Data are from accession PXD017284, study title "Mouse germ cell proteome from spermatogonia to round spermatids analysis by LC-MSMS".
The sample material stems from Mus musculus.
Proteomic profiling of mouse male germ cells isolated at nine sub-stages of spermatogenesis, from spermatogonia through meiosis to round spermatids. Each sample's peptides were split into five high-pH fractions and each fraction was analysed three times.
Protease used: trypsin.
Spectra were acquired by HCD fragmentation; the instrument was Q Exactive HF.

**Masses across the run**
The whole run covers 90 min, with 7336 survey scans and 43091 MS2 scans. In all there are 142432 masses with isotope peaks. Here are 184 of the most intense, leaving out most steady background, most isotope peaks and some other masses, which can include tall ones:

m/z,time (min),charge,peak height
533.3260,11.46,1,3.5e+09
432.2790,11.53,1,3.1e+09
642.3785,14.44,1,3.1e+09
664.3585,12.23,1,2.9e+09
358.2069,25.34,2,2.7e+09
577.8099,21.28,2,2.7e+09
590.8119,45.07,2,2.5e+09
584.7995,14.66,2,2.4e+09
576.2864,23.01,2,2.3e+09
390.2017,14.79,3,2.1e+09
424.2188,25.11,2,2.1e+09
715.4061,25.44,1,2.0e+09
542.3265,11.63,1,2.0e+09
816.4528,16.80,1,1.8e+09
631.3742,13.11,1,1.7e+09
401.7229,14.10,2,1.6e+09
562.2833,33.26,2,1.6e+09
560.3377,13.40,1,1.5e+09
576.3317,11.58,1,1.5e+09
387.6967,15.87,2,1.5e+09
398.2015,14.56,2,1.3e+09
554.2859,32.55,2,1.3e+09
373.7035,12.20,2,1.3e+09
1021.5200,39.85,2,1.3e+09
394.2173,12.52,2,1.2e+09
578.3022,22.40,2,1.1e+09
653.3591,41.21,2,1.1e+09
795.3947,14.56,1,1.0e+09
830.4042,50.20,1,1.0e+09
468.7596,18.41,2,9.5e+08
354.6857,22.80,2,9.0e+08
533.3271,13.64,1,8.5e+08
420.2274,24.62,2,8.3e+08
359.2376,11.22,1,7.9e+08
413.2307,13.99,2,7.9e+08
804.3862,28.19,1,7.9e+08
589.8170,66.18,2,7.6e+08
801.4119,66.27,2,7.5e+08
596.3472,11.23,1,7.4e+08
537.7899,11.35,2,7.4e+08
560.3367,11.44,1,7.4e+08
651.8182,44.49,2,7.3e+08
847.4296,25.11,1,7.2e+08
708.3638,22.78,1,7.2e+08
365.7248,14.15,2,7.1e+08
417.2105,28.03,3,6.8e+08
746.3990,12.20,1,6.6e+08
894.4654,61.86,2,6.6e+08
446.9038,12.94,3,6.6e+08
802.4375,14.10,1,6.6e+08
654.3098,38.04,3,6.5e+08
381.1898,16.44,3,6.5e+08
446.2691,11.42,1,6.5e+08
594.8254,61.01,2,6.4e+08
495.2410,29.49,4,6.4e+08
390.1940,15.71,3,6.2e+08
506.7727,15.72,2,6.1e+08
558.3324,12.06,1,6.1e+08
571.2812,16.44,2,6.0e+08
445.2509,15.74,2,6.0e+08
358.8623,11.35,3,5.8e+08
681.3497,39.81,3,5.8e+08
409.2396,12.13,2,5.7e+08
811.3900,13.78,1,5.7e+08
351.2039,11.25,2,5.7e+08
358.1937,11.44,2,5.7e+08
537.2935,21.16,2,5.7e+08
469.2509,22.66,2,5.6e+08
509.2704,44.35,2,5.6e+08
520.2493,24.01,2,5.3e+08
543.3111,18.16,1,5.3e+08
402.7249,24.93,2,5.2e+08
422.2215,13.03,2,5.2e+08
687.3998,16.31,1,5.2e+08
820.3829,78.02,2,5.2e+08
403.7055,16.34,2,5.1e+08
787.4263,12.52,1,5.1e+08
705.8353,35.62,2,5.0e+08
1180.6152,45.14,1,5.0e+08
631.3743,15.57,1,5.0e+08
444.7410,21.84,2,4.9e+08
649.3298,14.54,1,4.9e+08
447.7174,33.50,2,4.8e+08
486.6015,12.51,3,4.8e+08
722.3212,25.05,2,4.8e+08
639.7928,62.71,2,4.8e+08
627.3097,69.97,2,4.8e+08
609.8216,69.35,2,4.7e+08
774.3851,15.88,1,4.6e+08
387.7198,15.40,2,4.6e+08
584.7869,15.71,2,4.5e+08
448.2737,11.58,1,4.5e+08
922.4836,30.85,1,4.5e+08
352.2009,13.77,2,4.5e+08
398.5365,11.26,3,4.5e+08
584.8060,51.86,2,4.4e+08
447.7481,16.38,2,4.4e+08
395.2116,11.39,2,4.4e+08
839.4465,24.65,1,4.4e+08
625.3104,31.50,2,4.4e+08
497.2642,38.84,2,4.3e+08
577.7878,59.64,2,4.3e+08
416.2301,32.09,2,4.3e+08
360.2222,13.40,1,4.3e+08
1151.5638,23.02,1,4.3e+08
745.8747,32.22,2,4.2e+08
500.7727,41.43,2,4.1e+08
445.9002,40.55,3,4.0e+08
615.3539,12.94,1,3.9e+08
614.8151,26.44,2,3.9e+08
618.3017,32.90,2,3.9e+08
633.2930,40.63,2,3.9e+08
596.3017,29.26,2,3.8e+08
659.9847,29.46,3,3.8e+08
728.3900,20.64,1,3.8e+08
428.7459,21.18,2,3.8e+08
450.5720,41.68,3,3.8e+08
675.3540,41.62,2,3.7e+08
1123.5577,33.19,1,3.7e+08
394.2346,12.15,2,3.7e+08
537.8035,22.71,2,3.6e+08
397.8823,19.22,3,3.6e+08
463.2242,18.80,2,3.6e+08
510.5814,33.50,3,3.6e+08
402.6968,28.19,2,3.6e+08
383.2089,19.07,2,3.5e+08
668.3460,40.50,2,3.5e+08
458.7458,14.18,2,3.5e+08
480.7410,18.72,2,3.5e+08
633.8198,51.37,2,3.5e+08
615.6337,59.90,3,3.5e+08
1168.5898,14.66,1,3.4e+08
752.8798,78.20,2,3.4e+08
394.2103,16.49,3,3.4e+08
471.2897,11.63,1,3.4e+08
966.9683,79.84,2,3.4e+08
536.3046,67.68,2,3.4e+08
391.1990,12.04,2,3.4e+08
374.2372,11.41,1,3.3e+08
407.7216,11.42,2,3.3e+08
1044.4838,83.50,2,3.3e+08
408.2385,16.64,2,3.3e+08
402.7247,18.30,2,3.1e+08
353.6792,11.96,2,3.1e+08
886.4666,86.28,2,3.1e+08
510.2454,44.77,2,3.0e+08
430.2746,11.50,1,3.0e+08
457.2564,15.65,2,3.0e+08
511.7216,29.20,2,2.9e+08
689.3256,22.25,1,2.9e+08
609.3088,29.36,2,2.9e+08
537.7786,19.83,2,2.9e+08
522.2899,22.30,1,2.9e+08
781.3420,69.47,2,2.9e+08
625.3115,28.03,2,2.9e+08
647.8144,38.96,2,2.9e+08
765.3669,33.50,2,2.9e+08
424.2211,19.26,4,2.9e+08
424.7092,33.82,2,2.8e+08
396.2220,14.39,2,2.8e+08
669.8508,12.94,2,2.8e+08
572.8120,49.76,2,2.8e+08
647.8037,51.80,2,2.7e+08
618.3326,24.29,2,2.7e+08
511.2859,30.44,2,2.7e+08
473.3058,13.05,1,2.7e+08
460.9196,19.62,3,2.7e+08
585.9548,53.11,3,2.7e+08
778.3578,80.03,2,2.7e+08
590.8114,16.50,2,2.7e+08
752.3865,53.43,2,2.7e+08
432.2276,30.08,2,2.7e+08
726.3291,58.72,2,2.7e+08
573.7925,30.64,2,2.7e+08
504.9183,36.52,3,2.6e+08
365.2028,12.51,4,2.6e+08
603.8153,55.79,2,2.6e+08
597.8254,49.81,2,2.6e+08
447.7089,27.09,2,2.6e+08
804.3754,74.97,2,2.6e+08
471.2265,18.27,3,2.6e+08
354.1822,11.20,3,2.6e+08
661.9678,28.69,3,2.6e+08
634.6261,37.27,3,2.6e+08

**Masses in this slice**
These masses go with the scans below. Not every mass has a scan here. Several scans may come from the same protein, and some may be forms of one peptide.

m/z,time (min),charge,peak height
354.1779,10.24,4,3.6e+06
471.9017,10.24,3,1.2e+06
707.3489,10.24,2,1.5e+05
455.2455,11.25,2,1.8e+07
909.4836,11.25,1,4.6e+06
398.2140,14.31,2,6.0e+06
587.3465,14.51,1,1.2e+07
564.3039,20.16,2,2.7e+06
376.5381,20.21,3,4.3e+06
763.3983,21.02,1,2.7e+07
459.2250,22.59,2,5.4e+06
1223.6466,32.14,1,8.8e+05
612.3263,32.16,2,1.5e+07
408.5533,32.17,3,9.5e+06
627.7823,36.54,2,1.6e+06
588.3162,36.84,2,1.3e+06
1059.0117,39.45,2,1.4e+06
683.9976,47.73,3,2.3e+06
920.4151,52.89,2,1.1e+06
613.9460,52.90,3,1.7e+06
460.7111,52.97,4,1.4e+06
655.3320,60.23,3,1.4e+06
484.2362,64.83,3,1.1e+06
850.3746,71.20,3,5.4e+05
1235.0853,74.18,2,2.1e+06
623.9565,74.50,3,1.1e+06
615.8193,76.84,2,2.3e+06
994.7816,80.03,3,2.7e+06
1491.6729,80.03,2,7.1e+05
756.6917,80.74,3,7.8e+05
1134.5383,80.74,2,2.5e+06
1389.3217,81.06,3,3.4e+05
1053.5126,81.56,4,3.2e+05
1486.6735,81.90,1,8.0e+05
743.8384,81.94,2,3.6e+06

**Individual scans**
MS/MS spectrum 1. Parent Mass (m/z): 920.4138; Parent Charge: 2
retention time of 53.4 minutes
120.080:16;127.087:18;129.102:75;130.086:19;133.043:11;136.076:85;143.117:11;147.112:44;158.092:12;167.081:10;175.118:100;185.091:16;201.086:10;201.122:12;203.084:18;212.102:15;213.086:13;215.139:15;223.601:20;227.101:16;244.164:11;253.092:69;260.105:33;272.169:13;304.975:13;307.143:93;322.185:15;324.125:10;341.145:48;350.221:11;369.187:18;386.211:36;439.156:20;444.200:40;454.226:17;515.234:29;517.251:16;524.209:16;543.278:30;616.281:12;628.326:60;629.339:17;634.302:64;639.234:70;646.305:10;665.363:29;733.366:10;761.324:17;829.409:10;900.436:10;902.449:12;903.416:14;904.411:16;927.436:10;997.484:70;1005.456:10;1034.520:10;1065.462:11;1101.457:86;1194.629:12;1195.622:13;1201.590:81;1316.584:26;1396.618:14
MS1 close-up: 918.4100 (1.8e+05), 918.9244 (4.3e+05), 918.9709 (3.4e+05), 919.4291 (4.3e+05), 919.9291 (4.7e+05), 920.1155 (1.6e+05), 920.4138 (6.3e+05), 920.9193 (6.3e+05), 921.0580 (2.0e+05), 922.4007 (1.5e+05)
Interpreted peaks:
147.11  y1
307.14  y2
444.20  y3
515.23  y4
628.33  y5
1201.59  y10
201.09  b2
524.21  b5
639.23  b6
1065.46  b10
1396.62  b13
129.10  y1-H2O
130.09  y1-NH3
322.19  internal IAH
439.16  internal GEHD
120.08  F immonium
133.04  C(cam) immonium
Proposed sequence: AEGEHDPVTEFIAHC[+57.0215]K
Match confidence: 99%
From: Negative elongation factor D (Nelfcd, Q922L6)

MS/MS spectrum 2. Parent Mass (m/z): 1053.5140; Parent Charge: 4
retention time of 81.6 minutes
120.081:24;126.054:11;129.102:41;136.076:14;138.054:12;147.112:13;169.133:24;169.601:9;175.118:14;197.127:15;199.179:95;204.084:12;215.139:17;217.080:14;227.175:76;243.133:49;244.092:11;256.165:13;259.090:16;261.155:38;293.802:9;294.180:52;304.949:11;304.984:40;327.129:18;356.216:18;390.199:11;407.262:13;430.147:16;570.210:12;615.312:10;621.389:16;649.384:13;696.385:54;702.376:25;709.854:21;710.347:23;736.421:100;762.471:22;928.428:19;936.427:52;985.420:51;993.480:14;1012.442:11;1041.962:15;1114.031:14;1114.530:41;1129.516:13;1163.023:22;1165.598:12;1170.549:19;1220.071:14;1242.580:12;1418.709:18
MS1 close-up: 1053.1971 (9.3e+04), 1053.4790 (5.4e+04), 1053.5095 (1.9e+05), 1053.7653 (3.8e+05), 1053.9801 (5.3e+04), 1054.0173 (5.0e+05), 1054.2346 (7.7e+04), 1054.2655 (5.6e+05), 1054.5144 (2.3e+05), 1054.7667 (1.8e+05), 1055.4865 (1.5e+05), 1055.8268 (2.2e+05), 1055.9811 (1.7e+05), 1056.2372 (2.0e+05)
Interpreted peaks:
147.11  y1
261.16  y2
390.20  y3
702.38  y6
985.42  y17++
1041.96  y18++
1163.02  y20++
227.18  b2
356.22  b3
649.38  b6
762.47  b7
129.10  y1-H2O
936.43  y17-H3PO4++
1114.03  y20-H3PO4++
199.18  a2
294.18  internal PPV
327.13  internal DPN
407.26  internal PPVL
570.21  internal PNDEN
Proposed sequence: ILEPPVLTLDPNDENLILEIPDEKEEATSNS[+79.9663]PSKENK
Match confidence: 70%
Next best: ILEPPVLTLDPNDENLILEIPDEKEEATS[+79.9663]NSPSKENK, probability 15%; ILEPPVLTLDPNDENLILEIPDEKEEAT[+79.9663]SNSPSKENK, probability 5%
Localization is not certain.
From: Transcription initiation factor TFIID subunit 1 (Taf1, Q80UV9)

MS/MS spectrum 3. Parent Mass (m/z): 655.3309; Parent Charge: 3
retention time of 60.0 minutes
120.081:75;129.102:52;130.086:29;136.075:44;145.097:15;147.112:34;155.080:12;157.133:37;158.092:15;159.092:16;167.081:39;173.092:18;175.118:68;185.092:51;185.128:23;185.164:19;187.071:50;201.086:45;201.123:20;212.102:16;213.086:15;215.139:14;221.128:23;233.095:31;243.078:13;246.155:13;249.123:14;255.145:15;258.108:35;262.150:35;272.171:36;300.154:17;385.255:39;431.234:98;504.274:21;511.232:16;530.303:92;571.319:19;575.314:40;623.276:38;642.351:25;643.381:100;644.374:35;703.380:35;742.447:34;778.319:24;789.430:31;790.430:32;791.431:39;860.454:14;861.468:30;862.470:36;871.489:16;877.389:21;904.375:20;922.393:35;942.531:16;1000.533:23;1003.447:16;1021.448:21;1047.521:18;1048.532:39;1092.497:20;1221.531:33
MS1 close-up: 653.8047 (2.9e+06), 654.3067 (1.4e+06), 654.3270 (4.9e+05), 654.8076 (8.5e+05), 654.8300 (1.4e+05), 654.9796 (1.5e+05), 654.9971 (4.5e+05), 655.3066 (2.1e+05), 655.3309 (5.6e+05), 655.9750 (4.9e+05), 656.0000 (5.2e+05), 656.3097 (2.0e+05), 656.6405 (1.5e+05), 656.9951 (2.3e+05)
Interpreted peaks: no ion series assigned
Proposed sequence: unidentified

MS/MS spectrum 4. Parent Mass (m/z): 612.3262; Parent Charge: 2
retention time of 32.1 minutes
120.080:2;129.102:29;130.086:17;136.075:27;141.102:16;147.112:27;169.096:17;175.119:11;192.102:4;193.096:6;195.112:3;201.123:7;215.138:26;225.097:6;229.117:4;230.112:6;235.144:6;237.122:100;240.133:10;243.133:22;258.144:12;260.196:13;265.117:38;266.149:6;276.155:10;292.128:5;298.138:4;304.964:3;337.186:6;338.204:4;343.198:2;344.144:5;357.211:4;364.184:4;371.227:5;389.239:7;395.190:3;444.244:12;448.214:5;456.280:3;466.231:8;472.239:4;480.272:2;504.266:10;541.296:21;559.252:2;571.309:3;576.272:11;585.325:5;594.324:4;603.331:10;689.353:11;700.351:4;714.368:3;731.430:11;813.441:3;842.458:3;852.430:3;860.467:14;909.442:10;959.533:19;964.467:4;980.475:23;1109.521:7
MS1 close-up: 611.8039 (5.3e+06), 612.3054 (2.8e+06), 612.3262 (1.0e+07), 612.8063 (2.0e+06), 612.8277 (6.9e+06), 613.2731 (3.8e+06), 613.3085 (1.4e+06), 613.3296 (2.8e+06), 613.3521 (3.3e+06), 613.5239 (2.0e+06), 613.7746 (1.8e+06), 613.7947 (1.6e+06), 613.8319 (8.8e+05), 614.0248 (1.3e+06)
Interpreted peaks:
147.11  y1
260.20  y2
389.24  y3
504.27  y4
603.33  y5
731.43  y6
860.47  y7
959.53  y8
480.27  y8++
265.12  b2
364.18  b3
964.47  b8
129.10  y1-H2O
130.09  y1-NH3
371.23  y3-H2O
585.33  y5-H2O
357.21  y6-H2O++
842.46  y7-H2O
237.12  a2
201.12  internal VE-CO
215.14  internal EL-CO
229.12  internal VE
240.13  internal EK-H2O
243.13  internal EL
258.14  internal EK
343.20  internal KVD
344.14  internal VDE
456.28  internal VEKV
472.24  internal EKVD
136.08  Y immonium
Proposed sequence: TYVEKVDELK
Match confidence: 99%
From: Acyl-CoA-binding protein (Dbi, P31786)

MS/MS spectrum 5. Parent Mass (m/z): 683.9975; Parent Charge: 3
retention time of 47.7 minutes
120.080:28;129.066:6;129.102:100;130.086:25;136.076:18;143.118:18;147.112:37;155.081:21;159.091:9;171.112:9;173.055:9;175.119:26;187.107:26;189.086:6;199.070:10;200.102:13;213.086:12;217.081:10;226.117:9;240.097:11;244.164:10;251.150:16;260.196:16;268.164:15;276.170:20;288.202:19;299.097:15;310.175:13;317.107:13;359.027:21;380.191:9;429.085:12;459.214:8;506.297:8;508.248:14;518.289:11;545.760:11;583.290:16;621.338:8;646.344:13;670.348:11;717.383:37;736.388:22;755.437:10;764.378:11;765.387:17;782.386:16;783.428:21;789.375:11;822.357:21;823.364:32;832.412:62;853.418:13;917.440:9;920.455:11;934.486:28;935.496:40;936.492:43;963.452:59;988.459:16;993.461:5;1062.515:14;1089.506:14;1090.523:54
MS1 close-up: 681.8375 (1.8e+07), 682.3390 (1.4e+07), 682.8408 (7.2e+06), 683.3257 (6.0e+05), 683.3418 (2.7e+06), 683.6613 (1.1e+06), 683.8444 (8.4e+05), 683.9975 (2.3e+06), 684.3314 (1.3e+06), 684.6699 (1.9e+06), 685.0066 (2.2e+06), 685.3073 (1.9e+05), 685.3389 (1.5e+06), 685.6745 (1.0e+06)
Interpreted peaks:
175.12  y1
288.20  y2
518.29  y4
646.34  y5
717.38  y6
832.41  y7
963.45  y8
1062.52  y9
276.17  b2
789.38  b7
917.44  b8
459.21  b8++
988.46  b9
120.08  F immonium
Proposed sequence: FKTPEDAQAVMN[+0.9840]AQTEIR
Match confidence: 99%
From: La-related protein 7 (Larp7, Q05CL8)

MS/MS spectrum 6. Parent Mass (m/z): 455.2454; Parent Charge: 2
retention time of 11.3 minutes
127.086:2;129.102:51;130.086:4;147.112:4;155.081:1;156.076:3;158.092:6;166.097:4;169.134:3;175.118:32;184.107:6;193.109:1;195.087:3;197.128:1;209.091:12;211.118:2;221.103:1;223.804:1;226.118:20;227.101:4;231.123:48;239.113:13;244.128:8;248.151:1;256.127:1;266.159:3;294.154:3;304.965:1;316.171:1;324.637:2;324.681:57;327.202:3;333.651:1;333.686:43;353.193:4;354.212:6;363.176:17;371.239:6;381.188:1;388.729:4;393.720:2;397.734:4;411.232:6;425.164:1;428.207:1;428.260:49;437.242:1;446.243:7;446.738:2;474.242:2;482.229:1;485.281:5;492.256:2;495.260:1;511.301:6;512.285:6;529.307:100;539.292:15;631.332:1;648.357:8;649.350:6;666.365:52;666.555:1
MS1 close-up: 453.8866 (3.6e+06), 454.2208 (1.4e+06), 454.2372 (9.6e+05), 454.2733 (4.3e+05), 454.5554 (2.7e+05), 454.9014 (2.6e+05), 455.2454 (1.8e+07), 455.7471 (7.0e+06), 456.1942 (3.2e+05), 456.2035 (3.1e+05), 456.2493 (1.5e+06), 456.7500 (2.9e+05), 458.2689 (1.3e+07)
Interpreted peaks:
175.12  y1
371.24  y3
428.26  y4
529.31  y5
666.37  y6
333.69  y6++
397.73  y7++
244.13  b2
381.19  b3
482.23  b4
158.09  y1-NH3
354.21  y3-NH3
411.23  y4-NH3
511.30  y5-H2O
512.29  y5-NH3
648.36  y6-H2O
324.68  y6-H2O++
388.73  y7-H2O++
226.12  b2-H2O
227.10  b2-NH3
363.18  b3-H2O
353.19  a3
446.24  precursor-H2O++
446.74  precursor-NH3++
127.09  internal GP-CO
155.08  internal GP
169.13  internal PV-CO
197.13  internal PV
211.12  internal HT-CO
221.10  internal HT-H2O
239.11  internal HT
256.13  internal TGP
266.16  internal KH
Proposed sequence: DKHTGPVR
Match confidence: 99%
From: Protein transport protein Sec31A (Sec31a, Q3UPL0)

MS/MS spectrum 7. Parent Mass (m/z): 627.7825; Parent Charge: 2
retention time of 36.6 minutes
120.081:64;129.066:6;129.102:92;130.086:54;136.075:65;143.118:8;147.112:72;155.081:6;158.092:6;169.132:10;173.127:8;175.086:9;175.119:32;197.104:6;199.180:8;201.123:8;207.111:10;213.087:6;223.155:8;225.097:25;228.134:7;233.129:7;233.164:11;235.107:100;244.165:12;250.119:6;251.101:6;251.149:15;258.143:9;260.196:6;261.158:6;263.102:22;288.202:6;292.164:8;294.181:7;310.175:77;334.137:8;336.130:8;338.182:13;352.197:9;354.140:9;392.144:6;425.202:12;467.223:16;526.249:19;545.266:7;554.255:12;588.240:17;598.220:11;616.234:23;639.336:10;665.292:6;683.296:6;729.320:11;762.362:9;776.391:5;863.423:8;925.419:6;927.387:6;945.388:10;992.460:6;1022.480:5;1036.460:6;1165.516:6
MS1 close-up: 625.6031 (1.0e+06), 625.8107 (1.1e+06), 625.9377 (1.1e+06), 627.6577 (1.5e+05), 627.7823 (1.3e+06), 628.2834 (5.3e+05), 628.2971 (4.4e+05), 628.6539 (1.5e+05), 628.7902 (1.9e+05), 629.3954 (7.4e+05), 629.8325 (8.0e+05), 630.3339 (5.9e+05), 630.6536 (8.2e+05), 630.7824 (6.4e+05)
Interpreted peaks:
147.11  y1
310.18  y2
425.20  y3
526.25  y4
639.34  y5
776.39  y6
863.42  y7
992.46  y8
263.10  b2
392.14  b3
616.23  b5
729.32  b6
945.39  b8
129.10  y1-H2O
130.09  y1-NH3
292.16  y2-H2O
598.22  b5-H2O
927.39  b8-H2O
235.11  a2
588.24  a5
197.10  internal SH-CO
223.16  internal HI-CO
225.10  internal SH
251.15  internal HI
336.13  internal ESH-H2O
338.18  internal SHI
352.20  internal HIT
354.14  internal ESH
467.22  internal ESHI
120.08  F immonium
136.08  Y immonium
Proposed sequence: DFESHITN[+0.9840]YK
Match confidence: 99%
From: Eukaryotic translation initiation factor 3 subunit C (Eif3c, Q8R1B4)

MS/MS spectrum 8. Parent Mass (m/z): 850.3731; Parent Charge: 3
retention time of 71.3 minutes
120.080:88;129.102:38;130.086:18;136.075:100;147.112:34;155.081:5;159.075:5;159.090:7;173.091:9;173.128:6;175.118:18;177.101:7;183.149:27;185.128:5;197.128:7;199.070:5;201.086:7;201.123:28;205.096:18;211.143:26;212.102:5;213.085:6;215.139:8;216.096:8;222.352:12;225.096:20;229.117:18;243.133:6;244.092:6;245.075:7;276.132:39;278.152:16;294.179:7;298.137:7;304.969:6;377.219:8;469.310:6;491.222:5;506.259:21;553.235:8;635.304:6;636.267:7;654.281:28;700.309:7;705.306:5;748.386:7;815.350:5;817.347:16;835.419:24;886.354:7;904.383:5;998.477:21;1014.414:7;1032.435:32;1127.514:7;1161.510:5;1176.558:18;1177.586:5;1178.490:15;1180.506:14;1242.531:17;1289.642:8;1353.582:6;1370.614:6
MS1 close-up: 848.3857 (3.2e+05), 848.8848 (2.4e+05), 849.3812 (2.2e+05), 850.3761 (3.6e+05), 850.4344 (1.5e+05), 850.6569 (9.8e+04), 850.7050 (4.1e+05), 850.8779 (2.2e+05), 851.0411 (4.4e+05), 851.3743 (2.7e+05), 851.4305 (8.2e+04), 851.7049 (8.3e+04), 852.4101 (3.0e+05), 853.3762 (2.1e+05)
Interpreted peaks:
147.11  y1
278.15  y2
377.22  y3
506.26  y4
635.30  y5
748.39  y6
835.42  y7
998.48  y8
1127.51  y9
1242.53  y10
1370.61  y11
225.10  b2
553.24  b5
654.28  b6
817.35  b7
904.38  b8
1032.44  b9
129.10  y1-H2O
130.09  y1-NH3
1353.58  y11-NH3
636.27  b6-H2O
886.35  b8-H2O
1014.41  b9-H2O
1161.51  b10-H2O
173.13  internal SL-CO
201.12  internal SL
215.14  internal LE-CO
216.10  internal SQ
229.12  internal EV
243.13  internal LE
244.09  internal QD
245.08  internal DE
276.13  internal QF
491.22  internal SQFQ
120.08  F immonium
136.08  Y immonium
Proposed sequence: HSVNN[+0.9840]TYSQFQDEYSLEEVMK
Match confidence: 50%
Next best: HSVN[+0.9840]NTYSQFQDEYSLEEVMK, probability 45%
Localization is not certain.
From: Sterol carrier protein 2 (Scp2, P32020)

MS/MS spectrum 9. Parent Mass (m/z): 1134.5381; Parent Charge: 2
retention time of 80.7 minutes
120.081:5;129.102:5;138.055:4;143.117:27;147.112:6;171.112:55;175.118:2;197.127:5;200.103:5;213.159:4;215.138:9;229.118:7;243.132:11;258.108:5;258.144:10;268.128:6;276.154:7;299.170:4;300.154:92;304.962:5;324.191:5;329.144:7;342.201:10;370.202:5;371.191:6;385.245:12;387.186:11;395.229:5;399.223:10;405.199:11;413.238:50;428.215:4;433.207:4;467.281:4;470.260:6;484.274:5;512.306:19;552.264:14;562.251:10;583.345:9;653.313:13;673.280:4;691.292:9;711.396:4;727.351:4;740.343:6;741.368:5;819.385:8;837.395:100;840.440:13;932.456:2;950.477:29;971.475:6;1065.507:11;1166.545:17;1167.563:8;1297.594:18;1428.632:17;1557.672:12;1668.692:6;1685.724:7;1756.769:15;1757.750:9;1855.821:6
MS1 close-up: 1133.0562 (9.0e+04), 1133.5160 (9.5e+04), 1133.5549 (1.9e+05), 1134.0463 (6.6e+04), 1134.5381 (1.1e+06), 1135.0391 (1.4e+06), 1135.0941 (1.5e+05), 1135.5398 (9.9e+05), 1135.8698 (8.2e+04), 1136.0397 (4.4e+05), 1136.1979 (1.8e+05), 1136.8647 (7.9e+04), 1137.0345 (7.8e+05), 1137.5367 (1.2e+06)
Interpreted peaks:
147.11  y1
276.15  y2
405.20  y3
552.26  y4
653.31  y5
740.34  y6
837.40  y7
950.48  y8
1065.51  y9
1166.55  y10
1297.59  y11
1428.63  y12
1557.67  y13
1685.72  y14
1756.77  y15
1855.82  y16
171.11  b2
300.15  b3
413.24  b4
512.31  b5
583.35  b6
711.40  b7
840.44  b8
971.48  b9
129.10  y1-H2O
258.14  y2-H2O
387.19  y3-H2O
819.39  y7-H2O
1668.69  y14-NH3
395.23  b4-H2O
143.12  a2
385.25  a4
200.10  internal AQ
213.16  internal IV
215.14  internal EI-CO
229.12  internal VE
243.13  internal EI
258.11  internal QE
299.17  internal VAQ
324.19  internal VEI-H2O
329.14  internal AQE
342.20  internal VEI
399.22  internal LPST
428.22  internal VAQE
433.21  internal PSTF
562.25  internal PSTFE
691.29  internal PSTFEE
120.08  F immonium
Proposed sequence: AVEIVAQEMMTDLPSTFEEK
Match confidence: 99%
From: Sterol carrier protein 2 (Scp2, P32020)

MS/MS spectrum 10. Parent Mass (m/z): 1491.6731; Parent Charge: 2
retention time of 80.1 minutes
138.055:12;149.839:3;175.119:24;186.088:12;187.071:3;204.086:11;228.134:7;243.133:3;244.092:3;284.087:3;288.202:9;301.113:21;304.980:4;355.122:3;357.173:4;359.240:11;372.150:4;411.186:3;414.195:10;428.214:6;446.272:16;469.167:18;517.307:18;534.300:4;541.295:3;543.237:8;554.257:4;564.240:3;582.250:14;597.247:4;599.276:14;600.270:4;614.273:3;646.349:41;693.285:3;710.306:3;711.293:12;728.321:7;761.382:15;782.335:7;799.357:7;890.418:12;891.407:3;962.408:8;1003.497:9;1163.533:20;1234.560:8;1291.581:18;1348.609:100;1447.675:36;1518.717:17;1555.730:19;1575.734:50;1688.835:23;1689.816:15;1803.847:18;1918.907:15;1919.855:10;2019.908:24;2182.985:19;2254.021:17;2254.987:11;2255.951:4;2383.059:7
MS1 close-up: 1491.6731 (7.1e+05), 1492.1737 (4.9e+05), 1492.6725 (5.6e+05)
Interpreted peaks:
175.12  y1
288.20  y2
359.24  y3
446.27  y4
517.31  y5
646.35  y6
761.38  y7
890.42  y8
1003.50  y9
1163.53  y10
1234.56  y11
1291.58  y12
1348.61  y13
1447.68  y14
1518.72  y15
1575.73  y16
1688.84  y17
1803.85  y18
2019.91  y20
2182.99  y21
2254.02  y22
2383.06  y23
186.09  b2
301.11  b3
372.15  b4
599.28  b6
728.32  b7
799.36  b8
962.41  b9
284.09  b3-NH3
355.12  b4-NH3
469.17  b5-NH3
582.25  b6-NH3
710.31  b7-H2O
711.29  b7-NH3
782.34  b8-NH3
187.07  internal DA
228.13  internal NL
243.13  internal LE
244.09  internal QD
357.17  internal NLE
414.20  internal DANL
428.21  internal ANLE
Proposed sequence: GQDANLEAYTDDLGAVGGAC[+57.0215]LEDEASALR with an M+1 precursor
Match confidence: 99%
From: WD repeat domain phosphoinositide-interacting protein 2 (Wipi2, Q80W47)

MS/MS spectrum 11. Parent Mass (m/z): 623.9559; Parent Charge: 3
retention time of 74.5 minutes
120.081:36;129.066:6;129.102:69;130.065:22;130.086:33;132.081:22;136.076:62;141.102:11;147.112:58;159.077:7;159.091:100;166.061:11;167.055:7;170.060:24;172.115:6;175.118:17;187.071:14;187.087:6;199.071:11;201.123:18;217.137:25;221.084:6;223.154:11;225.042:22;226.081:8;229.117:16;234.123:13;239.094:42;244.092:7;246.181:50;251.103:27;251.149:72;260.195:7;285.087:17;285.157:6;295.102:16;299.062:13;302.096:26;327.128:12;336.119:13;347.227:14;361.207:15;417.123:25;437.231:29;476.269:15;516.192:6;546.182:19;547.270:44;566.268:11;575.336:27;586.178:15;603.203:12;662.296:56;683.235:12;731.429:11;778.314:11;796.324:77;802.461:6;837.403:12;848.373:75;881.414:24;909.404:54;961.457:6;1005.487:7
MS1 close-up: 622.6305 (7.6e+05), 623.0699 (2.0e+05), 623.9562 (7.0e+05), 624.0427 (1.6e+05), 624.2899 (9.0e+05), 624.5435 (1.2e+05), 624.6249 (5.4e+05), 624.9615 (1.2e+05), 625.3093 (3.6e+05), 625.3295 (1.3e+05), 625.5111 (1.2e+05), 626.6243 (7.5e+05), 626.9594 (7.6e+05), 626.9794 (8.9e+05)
Interpreted peaks:
147.11  y1
246.18  y2
361.21  y3
547.27  y5
662.30  y6
848.37  y7
961.46  y8
251.15  b2
437.23  b3
566.27  b4
796.32  b6
909.40  b7
129.10  y1-H2O
130.09  y1-NH3
778.31  b6-H2O
223.15  a2
881.41  a7
159.08  internal GE-CO
187.07  internal GE
201.12  internal DI-CO
229.12  internal DI
302.10  internal DGE
417.12  internal DGED
546.18  internal WEDD
159.09  W immonium
Proposed sequence: LHWEDDIIWDGEDVK
Match confidence: 99%
From: Transcription initiation factor TFIID subunit 1 (Taf1, Q80UV9)

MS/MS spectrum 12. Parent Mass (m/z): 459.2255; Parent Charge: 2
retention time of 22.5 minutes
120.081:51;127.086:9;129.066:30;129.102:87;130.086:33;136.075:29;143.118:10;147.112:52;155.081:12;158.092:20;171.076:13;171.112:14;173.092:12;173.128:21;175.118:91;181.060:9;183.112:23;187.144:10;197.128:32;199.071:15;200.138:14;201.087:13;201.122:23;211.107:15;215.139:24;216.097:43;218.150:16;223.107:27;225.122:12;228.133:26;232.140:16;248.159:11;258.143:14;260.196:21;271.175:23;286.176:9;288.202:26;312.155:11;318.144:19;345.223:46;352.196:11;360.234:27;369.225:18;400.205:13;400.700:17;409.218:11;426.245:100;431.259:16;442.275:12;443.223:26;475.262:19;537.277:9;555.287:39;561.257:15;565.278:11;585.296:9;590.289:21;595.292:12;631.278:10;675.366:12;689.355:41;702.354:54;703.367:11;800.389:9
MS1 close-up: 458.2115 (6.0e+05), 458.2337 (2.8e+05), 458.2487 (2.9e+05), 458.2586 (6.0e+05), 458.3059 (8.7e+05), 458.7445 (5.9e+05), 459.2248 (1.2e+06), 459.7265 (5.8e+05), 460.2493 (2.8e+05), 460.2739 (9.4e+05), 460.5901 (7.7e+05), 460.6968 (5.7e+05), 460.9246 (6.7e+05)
Interpreted peaks:
175.12  y1
369.23  y3
426.25  y4
555.29  y5
702.35  y6
216.10  b2
158.09  y1-NH3
352.20  y3-NH3
409.22  y4-NH3
537.28  y5-H2O
199.07  b2-NH3
120.08  F immonium
Proposed sequence: TNFEGPPR
Match confidence: 99%
From: Fibronectin type III and SPRY domain-containing protein 1 (Fsd1, Q7TPM6)

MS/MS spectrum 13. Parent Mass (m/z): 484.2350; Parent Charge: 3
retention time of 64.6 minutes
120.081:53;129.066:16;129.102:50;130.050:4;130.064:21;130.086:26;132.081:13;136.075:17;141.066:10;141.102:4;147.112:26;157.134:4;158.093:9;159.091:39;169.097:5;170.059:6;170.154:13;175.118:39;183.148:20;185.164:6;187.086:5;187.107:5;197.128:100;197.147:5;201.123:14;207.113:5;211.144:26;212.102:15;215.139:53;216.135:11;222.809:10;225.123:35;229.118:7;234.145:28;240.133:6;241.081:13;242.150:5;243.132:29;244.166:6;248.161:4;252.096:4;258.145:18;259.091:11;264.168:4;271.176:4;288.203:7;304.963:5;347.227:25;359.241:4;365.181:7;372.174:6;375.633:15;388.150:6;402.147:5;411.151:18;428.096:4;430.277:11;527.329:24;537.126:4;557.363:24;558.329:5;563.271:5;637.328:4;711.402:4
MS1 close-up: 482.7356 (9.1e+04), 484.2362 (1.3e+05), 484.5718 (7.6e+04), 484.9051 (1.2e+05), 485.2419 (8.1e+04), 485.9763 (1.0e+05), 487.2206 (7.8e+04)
Interpreted peaks: no ion series assigned
Proposed sequence: unidentified

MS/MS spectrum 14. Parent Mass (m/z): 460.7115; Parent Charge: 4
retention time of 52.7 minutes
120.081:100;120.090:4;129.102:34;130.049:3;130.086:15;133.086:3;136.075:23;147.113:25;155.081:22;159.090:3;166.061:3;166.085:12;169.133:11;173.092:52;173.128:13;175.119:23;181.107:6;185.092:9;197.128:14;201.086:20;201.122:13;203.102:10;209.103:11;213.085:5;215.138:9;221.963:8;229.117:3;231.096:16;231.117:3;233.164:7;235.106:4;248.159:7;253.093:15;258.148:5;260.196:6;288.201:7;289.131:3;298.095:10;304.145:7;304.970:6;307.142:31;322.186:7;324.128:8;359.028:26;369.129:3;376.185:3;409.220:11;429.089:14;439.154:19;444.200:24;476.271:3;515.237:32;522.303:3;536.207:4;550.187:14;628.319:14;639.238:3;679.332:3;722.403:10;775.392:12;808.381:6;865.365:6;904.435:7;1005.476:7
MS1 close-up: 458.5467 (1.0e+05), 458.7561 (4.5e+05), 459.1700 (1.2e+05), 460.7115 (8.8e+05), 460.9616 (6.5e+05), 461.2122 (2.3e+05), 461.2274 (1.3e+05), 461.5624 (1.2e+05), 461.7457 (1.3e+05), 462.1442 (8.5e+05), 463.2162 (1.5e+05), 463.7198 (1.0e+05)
The same neutral mass as scan 1, at another charge. The peaks in common include that scan's b2, b6, y1, y2, y3, y4 and y5.
Interpreted peaks:
147.11  y1
307.14  y2
444.20  y3
515.24  y4
628.32  y5
775.39  y6
904.44  y7
1005.48  y8
201.09  b2
639.24  b6
129.10  y1-H2O
130.09  y1-NH3
289.13  y2-H2O
173.09  a2
169.13  internal PV-CO
173.13  internal VT-CO
181.11  internal AH-CO
185.09  internal DP-CO
197.13  internal PV
201.12  internal VT
203.10  internal TE-CO
209.10  internal AH
213.09  internal DP
231.10  internal TE
253.09  internal HD
298.10  internal HC[+57.0215]
322.19  internal IAH
324.13  internal GEH
439.15  internal GEHD
120.08  F immonium
Proposed sequence: AEGEHDPVTEFIAHC[+57.0215]K
Match confidence: 99%
From: Negative elongation factor D (Nelfcd, Q922L6)

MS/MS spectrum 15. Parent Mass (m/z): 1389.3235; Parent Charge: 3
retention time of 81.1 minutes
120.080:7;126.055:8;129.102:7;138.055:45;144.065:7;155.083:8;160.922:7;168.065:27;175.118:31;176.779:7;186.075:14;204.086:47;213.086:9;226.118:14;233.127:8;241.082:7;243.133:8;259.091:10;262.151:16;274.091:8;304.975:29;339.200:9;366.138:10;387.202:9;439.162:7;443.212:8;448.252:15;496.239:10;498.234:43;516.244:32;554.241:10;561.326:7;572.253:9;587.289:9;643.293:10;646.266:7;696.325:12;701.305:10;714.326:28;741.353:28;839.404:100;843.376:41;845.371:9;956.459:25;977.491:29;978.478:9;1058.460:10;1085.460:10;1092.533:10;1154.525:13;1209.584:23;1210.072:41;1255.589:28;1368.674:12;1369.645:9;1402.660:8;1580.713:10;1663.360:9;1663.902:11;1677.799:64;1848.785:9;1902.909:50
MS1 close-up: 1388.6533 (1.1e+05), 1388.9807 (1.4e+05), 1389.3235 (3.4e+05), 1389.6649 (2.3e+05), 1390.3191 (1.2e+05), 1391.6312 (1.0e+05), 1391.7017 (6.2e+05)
Interpreted peaks:
175.12  y1
262.15  y2
448.25  y4
561.33  y5
977.49  y9
1092.53  y10
1255.59  y11
1368.67  y12
1677.80  y15
839.40  y15++
1902.91  y17
1209.58  y22++
643.29  b6
714.33  b7
843.38  b8
956.46  b9
496.24  b5-H2O
696.33  b7-H2O
1154.53  b11-H2O
155.08  internal PG
213.09  internal DP
226.12  internal PQ
241.08  internal EE-H2O
243.13  internal LE
259.09  internal EE
443.21  internal ALEE
516.24  internal PGPYT
Proposed sequence: EAALEEAELESLDPM[+15.9949]TPGPYTPQPPDLYDNNTSLSVSR with an M+3 precursor
Match confidence: 85%
From: Transcription initiation factor TFIID subunit 1 (Taf1, Q80UV9)

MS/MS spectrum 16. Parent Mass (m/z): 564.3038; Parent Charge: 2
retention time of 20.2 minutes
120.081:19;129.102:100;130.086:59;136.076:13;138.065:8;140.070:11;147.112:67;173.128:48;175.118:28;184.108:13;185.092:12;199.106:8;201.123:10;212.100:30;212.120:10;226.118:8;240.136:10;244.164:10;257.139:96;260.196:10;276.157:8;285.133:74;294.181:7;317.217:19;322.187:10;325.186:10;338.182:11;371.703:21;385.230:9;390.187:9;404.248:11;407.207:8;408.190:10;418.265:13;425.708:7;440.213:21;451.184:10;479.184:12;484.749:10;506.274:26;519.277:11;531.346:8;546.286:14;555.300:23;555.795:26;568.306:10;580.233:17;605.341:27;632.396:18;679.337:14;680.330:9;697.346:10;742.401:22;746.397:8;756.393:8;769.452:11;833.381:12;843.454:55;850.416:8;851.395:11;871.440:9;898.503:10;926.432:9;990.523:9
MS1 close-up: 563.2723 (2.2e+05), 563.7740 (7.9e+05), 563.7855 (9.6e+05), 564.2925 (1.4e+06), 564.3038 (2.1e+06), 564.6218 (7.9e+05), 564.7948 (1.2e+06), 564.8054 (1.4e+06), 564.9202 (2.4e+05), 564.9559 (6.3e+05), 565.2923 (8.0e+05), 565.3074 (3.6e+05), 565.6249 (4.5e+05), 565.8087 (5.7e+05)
Interpreted peaks:
147.11  y1
260.20  y2
317.22  y3
418.27  y4
531.35  y5
632.40  y6
769.45  y7
385.23  y7++
898.50  y8
129.10  y1-H2O
130.09  y1-NH3
212.10  b2-H2O
479.18  b4-NH3
580.23  b5-NH3
851.40  b8-NH3
425.71  b8-H2O++
555.30  precursor-H2O++
555.80  precursor-NH3++
Proposed sequence: QTEHTLTGLK
Match confidence: 99%
From: Fibronectin type III and SPRY domain-containing protein 1 (Fsd1, Q7TPM6)

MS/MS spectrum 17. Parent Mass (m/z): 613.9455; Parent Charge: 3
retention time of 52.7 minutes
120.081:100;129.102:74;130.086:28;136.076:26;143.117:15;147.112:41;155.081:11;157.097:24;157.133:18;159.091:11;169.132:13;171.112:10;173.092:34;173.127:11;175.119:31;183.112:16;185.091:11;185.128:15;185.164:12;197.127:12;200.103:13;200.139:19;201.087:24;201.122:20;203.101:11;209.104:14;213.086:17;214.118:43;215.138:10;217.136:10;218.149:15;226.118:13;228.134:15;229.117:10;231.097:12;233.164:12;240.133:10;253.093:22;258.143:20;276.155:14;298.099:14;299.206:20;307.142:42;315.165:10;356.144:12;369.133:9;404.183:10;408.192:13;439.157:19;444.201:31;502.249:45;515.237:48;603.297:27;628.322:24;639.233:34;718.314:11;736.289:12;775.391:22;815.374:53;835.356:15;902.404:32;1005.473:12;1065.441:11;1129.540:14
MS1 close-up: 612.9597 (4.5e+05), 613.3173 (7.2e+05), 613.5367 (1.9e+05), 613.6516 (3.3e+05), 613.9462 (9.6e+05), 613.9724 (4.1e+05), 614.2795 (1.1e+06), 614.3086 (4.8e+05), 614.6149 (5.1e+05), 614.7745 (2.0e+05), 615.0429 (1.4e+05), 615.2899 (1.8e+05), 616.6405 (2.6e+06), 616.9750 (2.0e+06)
The same neutral mass as scan 1, at another charge. Recurring here: that scan's b2, b6, b10, y1, y2, y3, y4 and y5.
Interpreted peaks:
147.11  y1
307.14  y2
444.20  y3
515.24  y4
628.32  y5
775.39  y6
1005.47  y8
201.09  b2
639.23  b6
736.29  b7
835.36  b8
1065.44  b10
129.10  y1-H2O
130.09  y1-NH3
173.09  a2
369.13  internal AHC[+57.0215]
439.16  internal GEHD
120.08  F immonium
Proposed sequence: AEGEHDPVTEFIAHC[+57.0215]K
Match confidence: 99%
From: Negative elongation factor D (Nelfcd, Q922L6)

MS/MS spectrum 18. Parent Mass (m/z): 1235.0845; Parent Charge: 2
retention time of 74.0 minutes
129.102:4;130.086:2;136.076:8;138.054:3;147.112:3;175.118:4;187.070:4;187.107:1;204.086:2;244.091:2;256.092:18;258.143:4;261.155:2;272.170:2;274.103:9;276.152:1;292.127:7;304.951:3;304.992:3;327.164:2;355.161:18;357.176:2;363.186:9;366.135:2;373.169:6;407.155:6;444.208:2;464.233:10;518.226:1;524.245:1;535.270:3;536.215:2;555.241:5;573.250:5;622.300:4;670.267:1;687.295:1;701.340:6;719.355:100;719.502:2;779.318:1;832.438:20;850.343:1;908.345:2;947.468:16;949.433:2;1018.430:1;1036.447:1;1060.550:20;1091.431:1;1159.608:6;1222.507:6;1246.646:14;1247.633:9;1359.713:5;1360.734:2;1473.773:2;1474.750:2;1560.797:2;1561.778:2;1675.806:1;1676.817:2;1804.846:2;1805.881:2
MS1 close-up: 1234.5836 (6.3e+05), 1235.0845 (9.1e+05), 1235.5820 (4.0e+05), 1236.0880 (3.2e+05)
Interpreted peaks:
147.11  y1
276.15  y2
363.19  y3
464.23  y4
535.27  y5
622.30  y6
719.36  y7
832.44  y8
947.47  y9
1060.55  y10
1159.61  y11
1246.65  y12
1359.71  y13
1473.77  y14
1560.80  y15
187.07  b2
274.10  b3
373.17  b4
779.32  b7
1222.51  b11
129.10  y1-H2O
130.09  y1-NH3
258.14  y2-H2O
701.34  y7-H2O
256.09  b3-H2O
355.16  b4-H2O
518.23  b5-H2O
1091.43  b10-H2O
187.11  internal SV
244.09  internal QD
292.13  internal YQ
357.18  internal PSAT
407.16  internal YQD
444.21  internal ESNL
573.25  internal PSATSE
136.08  Y immonium
Proposed sequence: DASVYQDESNLSVLDIPSATSEK with an M+1 precursor
Match confidence: 99%
From: Transcription initiation factor TFIID subunit 1 (Taf1, Q80UV9)

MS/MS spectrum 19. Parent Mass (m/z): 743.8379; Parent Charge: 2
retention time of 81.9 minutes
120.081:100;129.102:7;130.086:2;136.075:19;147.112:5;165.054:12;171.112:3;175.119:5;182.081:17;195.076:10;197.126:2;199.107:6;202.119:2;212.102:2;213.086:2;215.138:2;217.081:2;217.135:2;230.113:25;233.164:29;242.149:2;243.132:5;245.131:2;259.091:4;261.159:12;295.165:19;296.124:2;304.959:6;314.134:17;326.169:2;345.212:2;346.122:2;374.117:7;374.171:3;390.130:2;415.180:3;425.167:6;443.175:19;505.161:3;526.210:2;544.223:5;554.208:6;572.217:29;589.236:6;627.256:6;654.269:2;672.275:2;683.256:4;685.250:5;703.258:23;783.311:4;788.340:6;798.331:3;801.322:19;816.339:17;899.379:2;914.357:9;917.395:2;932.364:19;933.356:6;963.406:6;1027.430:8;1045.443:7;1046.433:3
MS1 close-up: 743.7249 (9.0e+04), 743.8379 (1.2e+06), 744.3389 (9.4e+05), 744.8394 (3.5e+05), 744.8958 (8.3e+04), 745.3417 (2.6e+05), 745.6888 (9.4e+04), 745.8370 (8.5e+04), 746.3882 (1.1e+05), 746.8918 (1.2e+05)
Interpreted peaks:
182.08  y1
295.17  y2
230.11  b2
672.28  b6
801.32  b7
932.36  b8
1045.44  b9
212.10  b2-H2O
213.09  b2-NH3
526.21  b5-NH3
654.27  b6-H2O
783.31  b7-H2O
914.36  b8-H2O
1027.43  b9-H2O
202.12  a2
171.11  internal PT-CO
199.11  internal PT
217.08  internal TD
217.14  internal ML-CO
233.16  internal LF-CO
245.13  internal ML
259.09  internal EE
261.16  internal LF
296.12  internal PTD-H2O
314.13  internal PTD
346.12  internal TDE
374.12  internal DEE
374.17  internal EML
390.13  internal EEM
443.18  internal PTDE
505.16  internal DEEM
572.22  internal PTDEE
703.26  internal PTDEEM
120.08  F immonium
136.08  Y immonium
Proposed sequence: TQPTDEEMLFIY
Match confidence: 99%
From: Acyl-CoA-binding protein (Dbi, P31786)

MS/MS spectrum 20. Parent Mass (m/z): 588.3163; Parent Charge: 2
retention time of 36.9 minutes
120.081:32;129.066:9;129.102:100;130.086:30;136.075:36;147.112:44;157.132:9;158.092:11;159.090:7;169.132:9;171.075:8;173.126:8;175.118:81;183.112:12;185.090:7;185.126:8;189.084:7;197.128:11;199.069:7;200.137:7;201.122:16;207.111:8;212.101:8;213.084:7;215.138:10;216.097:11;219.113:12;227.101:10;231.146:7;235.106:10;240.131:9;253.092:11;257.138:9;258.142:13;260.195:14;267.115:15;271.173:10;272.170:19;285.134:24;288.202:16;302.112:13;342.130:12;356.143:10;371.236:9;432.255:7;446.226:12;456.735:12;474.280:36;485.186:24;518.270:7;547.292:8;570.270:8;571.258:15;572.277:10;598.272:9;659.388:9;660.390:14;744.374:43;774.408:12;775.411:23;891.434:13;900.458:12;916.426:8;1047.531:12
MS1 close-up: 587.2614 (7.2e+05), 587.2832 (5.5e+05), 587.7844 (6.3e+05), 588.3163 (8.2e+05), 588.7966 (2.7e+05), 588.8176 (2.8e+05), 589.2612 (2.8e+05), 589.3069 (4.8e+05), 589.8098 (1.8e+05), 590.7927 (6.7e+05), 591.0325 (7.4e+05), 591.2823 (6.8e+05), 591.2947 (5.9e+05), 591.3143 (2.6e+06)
Interpreted peaks:
147.11  y1
260.20  y2
744.37  y6
900.46  y8
1047.53  y9
432.26  b4
129.10  y1-H2O
130.09  y1-NH3
120.08  F immonium
Proposed sequence: KFGVPEEEIK
Match confidence: 99%
From: Transcription initiation factor TFIID subunit 1 (Taf1, Q80UV9)

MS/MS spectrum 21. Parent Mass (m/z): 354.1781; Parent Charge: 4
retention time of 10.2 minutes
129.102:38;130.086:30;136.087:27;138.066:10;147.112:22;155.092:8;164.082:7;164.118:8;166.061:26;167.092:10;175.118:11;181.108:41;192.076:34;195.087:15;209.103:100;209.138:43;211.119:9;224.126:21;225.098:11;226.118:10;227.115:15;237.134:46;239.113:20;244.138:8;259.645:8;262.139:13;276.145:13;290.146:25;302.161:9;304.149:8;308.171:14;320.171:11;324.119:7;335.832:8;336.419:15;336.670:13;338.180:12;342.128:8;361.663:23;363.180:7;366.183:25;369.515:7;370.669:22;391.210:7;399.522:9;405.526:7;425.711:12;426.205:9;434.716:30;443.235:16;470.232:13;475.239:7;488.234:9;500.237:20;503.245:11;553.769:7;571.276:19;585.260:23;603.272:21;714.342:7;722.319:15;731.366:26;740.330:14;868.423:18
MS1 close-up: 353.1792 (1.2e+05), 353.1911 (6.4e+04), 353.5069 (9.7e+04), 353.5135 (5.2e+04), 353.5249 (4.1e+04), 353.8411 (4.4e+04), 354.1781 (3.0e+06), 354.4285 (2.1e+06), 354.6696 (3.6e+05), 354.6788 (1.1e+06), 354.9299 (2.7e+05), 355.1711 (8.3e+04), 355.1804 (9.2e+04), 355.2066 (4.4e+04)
Interpreted peaks:
147.11  y1
262.14  y2
488.23  y4
731.37  y6
366.18  y6++
868.42  y7
434.72  y7++
290.15  y7+++
503.25  y8++
335.83  y8+++
553.77  y9++
369.52  y9+++
336.42  y11++++
209.10  b2
308.17  b3
129.10  y1-H2O
130.09  y1-NH3
714.34  y6-NH3
425.71  y7-H2O++
426.21  y7-NH3++
391.21  b4-H2O
181.11  a2
320.17  internal HVT-H2O
324.12  internal PED-H2O
338.18  internal HVT
342.13  internal PED
470.23  internal SRPE
475.24  internal HVTH
336.67  y11++++ 13C
Proposed sequence: AHVTHHSRPEDK
Match confidence: 99%
From: H-2 class I histocompatibility antigen, K-B alpha chain (H2-K1, P01901)

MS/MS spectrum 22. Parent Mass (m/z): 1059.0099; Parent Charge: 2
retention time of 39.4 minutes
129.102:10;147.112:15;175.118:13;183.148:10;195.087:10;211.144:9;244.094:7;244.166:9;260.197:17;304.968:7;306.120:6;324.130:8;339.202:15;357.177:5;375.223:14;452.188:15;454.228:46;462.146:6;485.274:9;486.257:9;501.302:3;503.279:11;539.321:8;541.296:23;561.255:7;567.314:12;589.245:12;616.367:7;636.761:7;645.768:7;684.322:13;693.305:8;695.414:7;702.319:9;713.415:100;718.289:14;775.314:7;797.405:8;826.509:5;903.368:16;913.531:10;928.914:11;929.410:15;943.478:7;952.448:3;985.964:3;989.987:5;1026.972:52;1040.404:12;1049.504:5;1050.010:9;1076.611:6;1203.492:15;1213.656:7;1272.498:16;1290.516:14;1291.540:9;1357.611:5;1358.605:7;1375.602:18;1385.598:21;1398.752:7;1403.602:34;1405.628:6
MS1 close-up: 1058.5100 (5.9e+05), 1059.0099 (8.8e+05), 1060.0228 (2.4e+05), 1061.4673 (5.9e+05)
Interpreted peaks:
147.11  y1
260.20  y2
375.22  y3
503.28  y4
616.37  y5
713.42  y6
826.51  y7
913.53  y8
1076.61  y9
1213.66  y10
1398.75  y12
989.99  y17++
195.09  b2
324.13  b3
452.19  b4
589.25  b5
718.29  b6
775.31  b7
903.37  b8
1203.49  b10
1290.52  b11
645.77  b11++
1403.60  b12
702.32  b12++
928.91  b16++
129.10  y1-H2O
485.27  y4-H2O
486.26  y4-NH3
695.41  y6-H2O
306.12  b3-H2O
1272.50  b11-H2O
636.76  b11-H2O++
1385.60  b12-H2O
693.31  b12-H2O++
561.26  a5
1049.50  precursor-H2O++
1050.01  precursor-NH3++
183.15  internal IP-CO
211.14  internal IP
244.09  internal QD
339.20  internal PLQ
357.18  internal LQD
454.23  internal PLQD
567.31  internal PLQDL
929.41  b16++ 13C
Proposed sequence: HGEQHEGQHYSIPLQDLK with an M+1 precursor
Match confidence: 99%
From: Small ribosomal subunit protein mS29 (Dap3, Q9ER88)

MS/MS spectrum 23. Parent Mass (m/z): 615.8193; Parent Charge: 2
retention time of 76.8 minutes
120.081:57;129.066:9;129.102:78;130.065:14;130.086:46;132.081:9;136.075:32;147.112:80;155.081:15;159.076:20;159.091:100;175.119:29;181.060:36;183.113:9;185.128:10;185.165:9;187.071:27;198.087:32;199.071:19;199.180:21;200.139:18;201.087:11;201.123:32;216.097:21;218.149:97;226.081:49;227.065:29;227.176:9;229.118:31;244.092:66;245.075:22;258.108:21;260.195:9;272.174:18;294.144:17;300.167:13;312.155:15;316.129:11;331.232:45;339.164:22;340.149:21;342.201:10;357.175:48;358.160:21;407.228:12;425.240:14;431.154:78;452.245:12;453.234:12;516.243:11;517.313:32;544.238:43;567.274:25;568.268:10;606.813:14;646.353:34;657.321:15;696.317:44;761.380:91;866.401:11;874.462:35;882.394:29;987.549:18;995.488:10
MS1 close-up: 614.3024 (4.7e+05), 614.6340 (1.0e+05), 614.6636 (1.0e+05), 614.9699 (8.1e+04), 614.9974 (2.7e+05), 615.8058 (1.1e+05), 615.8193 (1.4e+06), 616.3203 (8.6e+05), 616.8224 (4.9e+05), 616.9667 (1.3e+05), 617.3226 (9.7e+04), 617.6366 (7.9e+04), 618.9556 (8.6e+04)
Interpreted peaks:
147.11  y1
218.15  y2
331.23  y3
517.31  y4
646.35  y5
761.38  y6
874.46  y7
987.55  y8
244.09  b2
357.18  b3
129.10  y1-H2O
130.09  y1-NH3
200.14  y2-H2O
201.12  y2-NH3
226.08  b2-H2O
227.07  b2-NH3
339.16  b3-H2O
340.15  b3-NH3
452.25  b4-H2O
453.23  b4-NH3
567.27  b5-H2O
696.32  b6-H2O
882.39  b7-H2O
995.49  b8-H2O
216.10  a2
606.81  precursor-H2O++
185.13  internal IA
199.18  internal LI-CO
227.18  internal LI
229.12  internal DL
245.08  internal DE
272.17  internal WI-CO
300.17  internal WI
316.13  internal EW
342.20  internal DLI
358.16  internal IDE
431.15  internal DEW
544.24  internal IDEW
159.09  W immonium
Proposed sequence: QDLIDEWIAK
Match confidence: 99%
From: Histone acetyltransferase KAT7 (Kat7, Q5SVQ0)

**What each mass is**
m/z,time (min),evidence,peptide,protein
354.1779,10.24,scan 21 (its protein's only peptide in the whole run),AHVTHHSRPEDK,H2-K1 (rests on one peptide)
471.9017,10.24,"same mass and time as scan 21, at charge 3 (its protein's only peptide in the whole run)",AHVTHHSRPEDK,H2-K1 (rests on one peptide)
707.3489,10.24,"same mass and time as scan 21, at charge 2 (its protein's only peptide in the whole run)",AHVTHHSRPEDK,H2-K1 (rests on one peptide)
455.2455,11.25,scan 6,DKHTGPVR,Sec31a
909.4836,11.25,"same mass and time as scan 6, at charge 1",DKHTGPVR,Sec31a
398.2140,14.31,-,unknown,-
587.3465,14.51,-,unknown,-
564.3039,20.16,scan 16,QTEHTLTGLK,Fsd1
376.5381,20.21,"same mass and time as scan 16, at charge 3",QTEHTLTGLK,Fsd1
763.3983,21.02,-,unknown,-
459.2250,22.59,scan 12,TNFEGPPR,Fsd1
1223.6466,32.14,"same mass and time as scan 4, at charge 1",TYVEKVDELK,Dbi
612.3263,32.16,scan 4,TYVEKVDELK,Dbi
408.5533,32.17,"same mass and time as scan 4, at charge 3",TYVEKVDELK,Dbi
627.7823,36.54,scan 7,DFESHITN[+0.9840]YK,Eif3c
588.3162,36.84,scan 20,KFGVPEEEIK,Taf1
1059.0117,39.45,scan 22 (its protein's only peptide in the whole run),HGEQHEGQHYSIPLQDLK with an M+1 precursor,Dap3 (rests on one peptide)
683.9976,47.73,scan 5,FKTPEDAQAVMN[+0.9840]AQTEIR,Larp7
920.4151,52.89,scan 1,AEGEHDPVTEFIAHC[+57.0215]K,Nelfcd
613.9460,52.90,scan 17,AEGEHDPVTEFIAHC[+57.0215]K,Nelfcd
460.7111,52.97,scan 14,AEGEHDPVTEFIAHC[+57.0215]K,Nelfcd
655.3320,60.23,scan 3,unknown,-
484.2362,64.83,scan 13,unknown,-
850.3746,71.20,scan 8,HSVNN[+0.9840]TYSQFQDEYSLEEVMK (site uncertain),Scp2
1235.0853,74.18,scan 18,DASVYQDESNLSVLDIPSATSEK with an M+1 precursor,Taf1
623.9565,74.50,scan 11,LHWEDDIIWDGEDVK,Taf1
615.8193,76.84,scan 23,QDLIDEWIAK,Kat7
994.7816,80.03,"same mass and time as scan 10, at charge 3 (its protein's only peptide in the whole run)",GQDANLEAYTDDLGAVGGAC[+57.0215]LEDEASALR with an M+1 precursor,Wipi2 (rests on one peptide)
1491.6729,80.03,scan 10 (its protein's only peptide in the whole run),GQDANLEAYTDDLGAVGGAC[+57.0215]LEDEASALR with an M+1 precursor,Wipi2 (rests on one peptide)
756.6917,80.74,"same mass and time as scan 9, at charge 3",AVEIVAQEMMTDLPSTFEEK,Scp2
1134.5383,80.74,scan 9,AVEIVAQEMMTDLPSTFEEK,Scp2
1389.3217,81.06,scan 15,EAALEEAELESLDPM[+15.9949]TPGPYTPQPPDLYDNNTSLSVSR with an M+3 precursor,Taf1
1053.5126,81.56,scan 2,ILEPPVLTLDPNDENLILEIPDEKEEATSNS[+79.9663]PSKENK (site uncertain),Taf1
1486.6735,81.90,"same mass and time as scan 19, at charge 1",TQPTDEEMLFIY,Dbi
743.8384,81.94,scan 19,TQPTDEEMLFIY,Dbi

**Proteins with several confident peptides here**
- Scans 2, 11, 15, 18 and 20: 5 peptides of Transcription initiation factor TFIID subunit 1 (Taf1, Q80UV9). These scans cover residues 429-443, 515-551, 1030-1039 and 1644-1704 of its 1891 residues.
- Scans 4 and 19: 2 peptides of Acyl-CoA-binding protein (Dbi, P31786). These scans cover residues 18-29 and 73-82 of its 87 residues.
- Scans 8 and 9: 2 peptides of Sterol carrier protein 2 (Scp2, P32020). These scans cover residues 191-211 and 251-270 of its 547 residues.
- Scans 12 and 16: 2 peptides of Fibronectin type III and SPRY domain-containing protein 1 (Fsd1, Q7TPM6). These scans cover residues 205-212 and 227-236 of its 496 residues.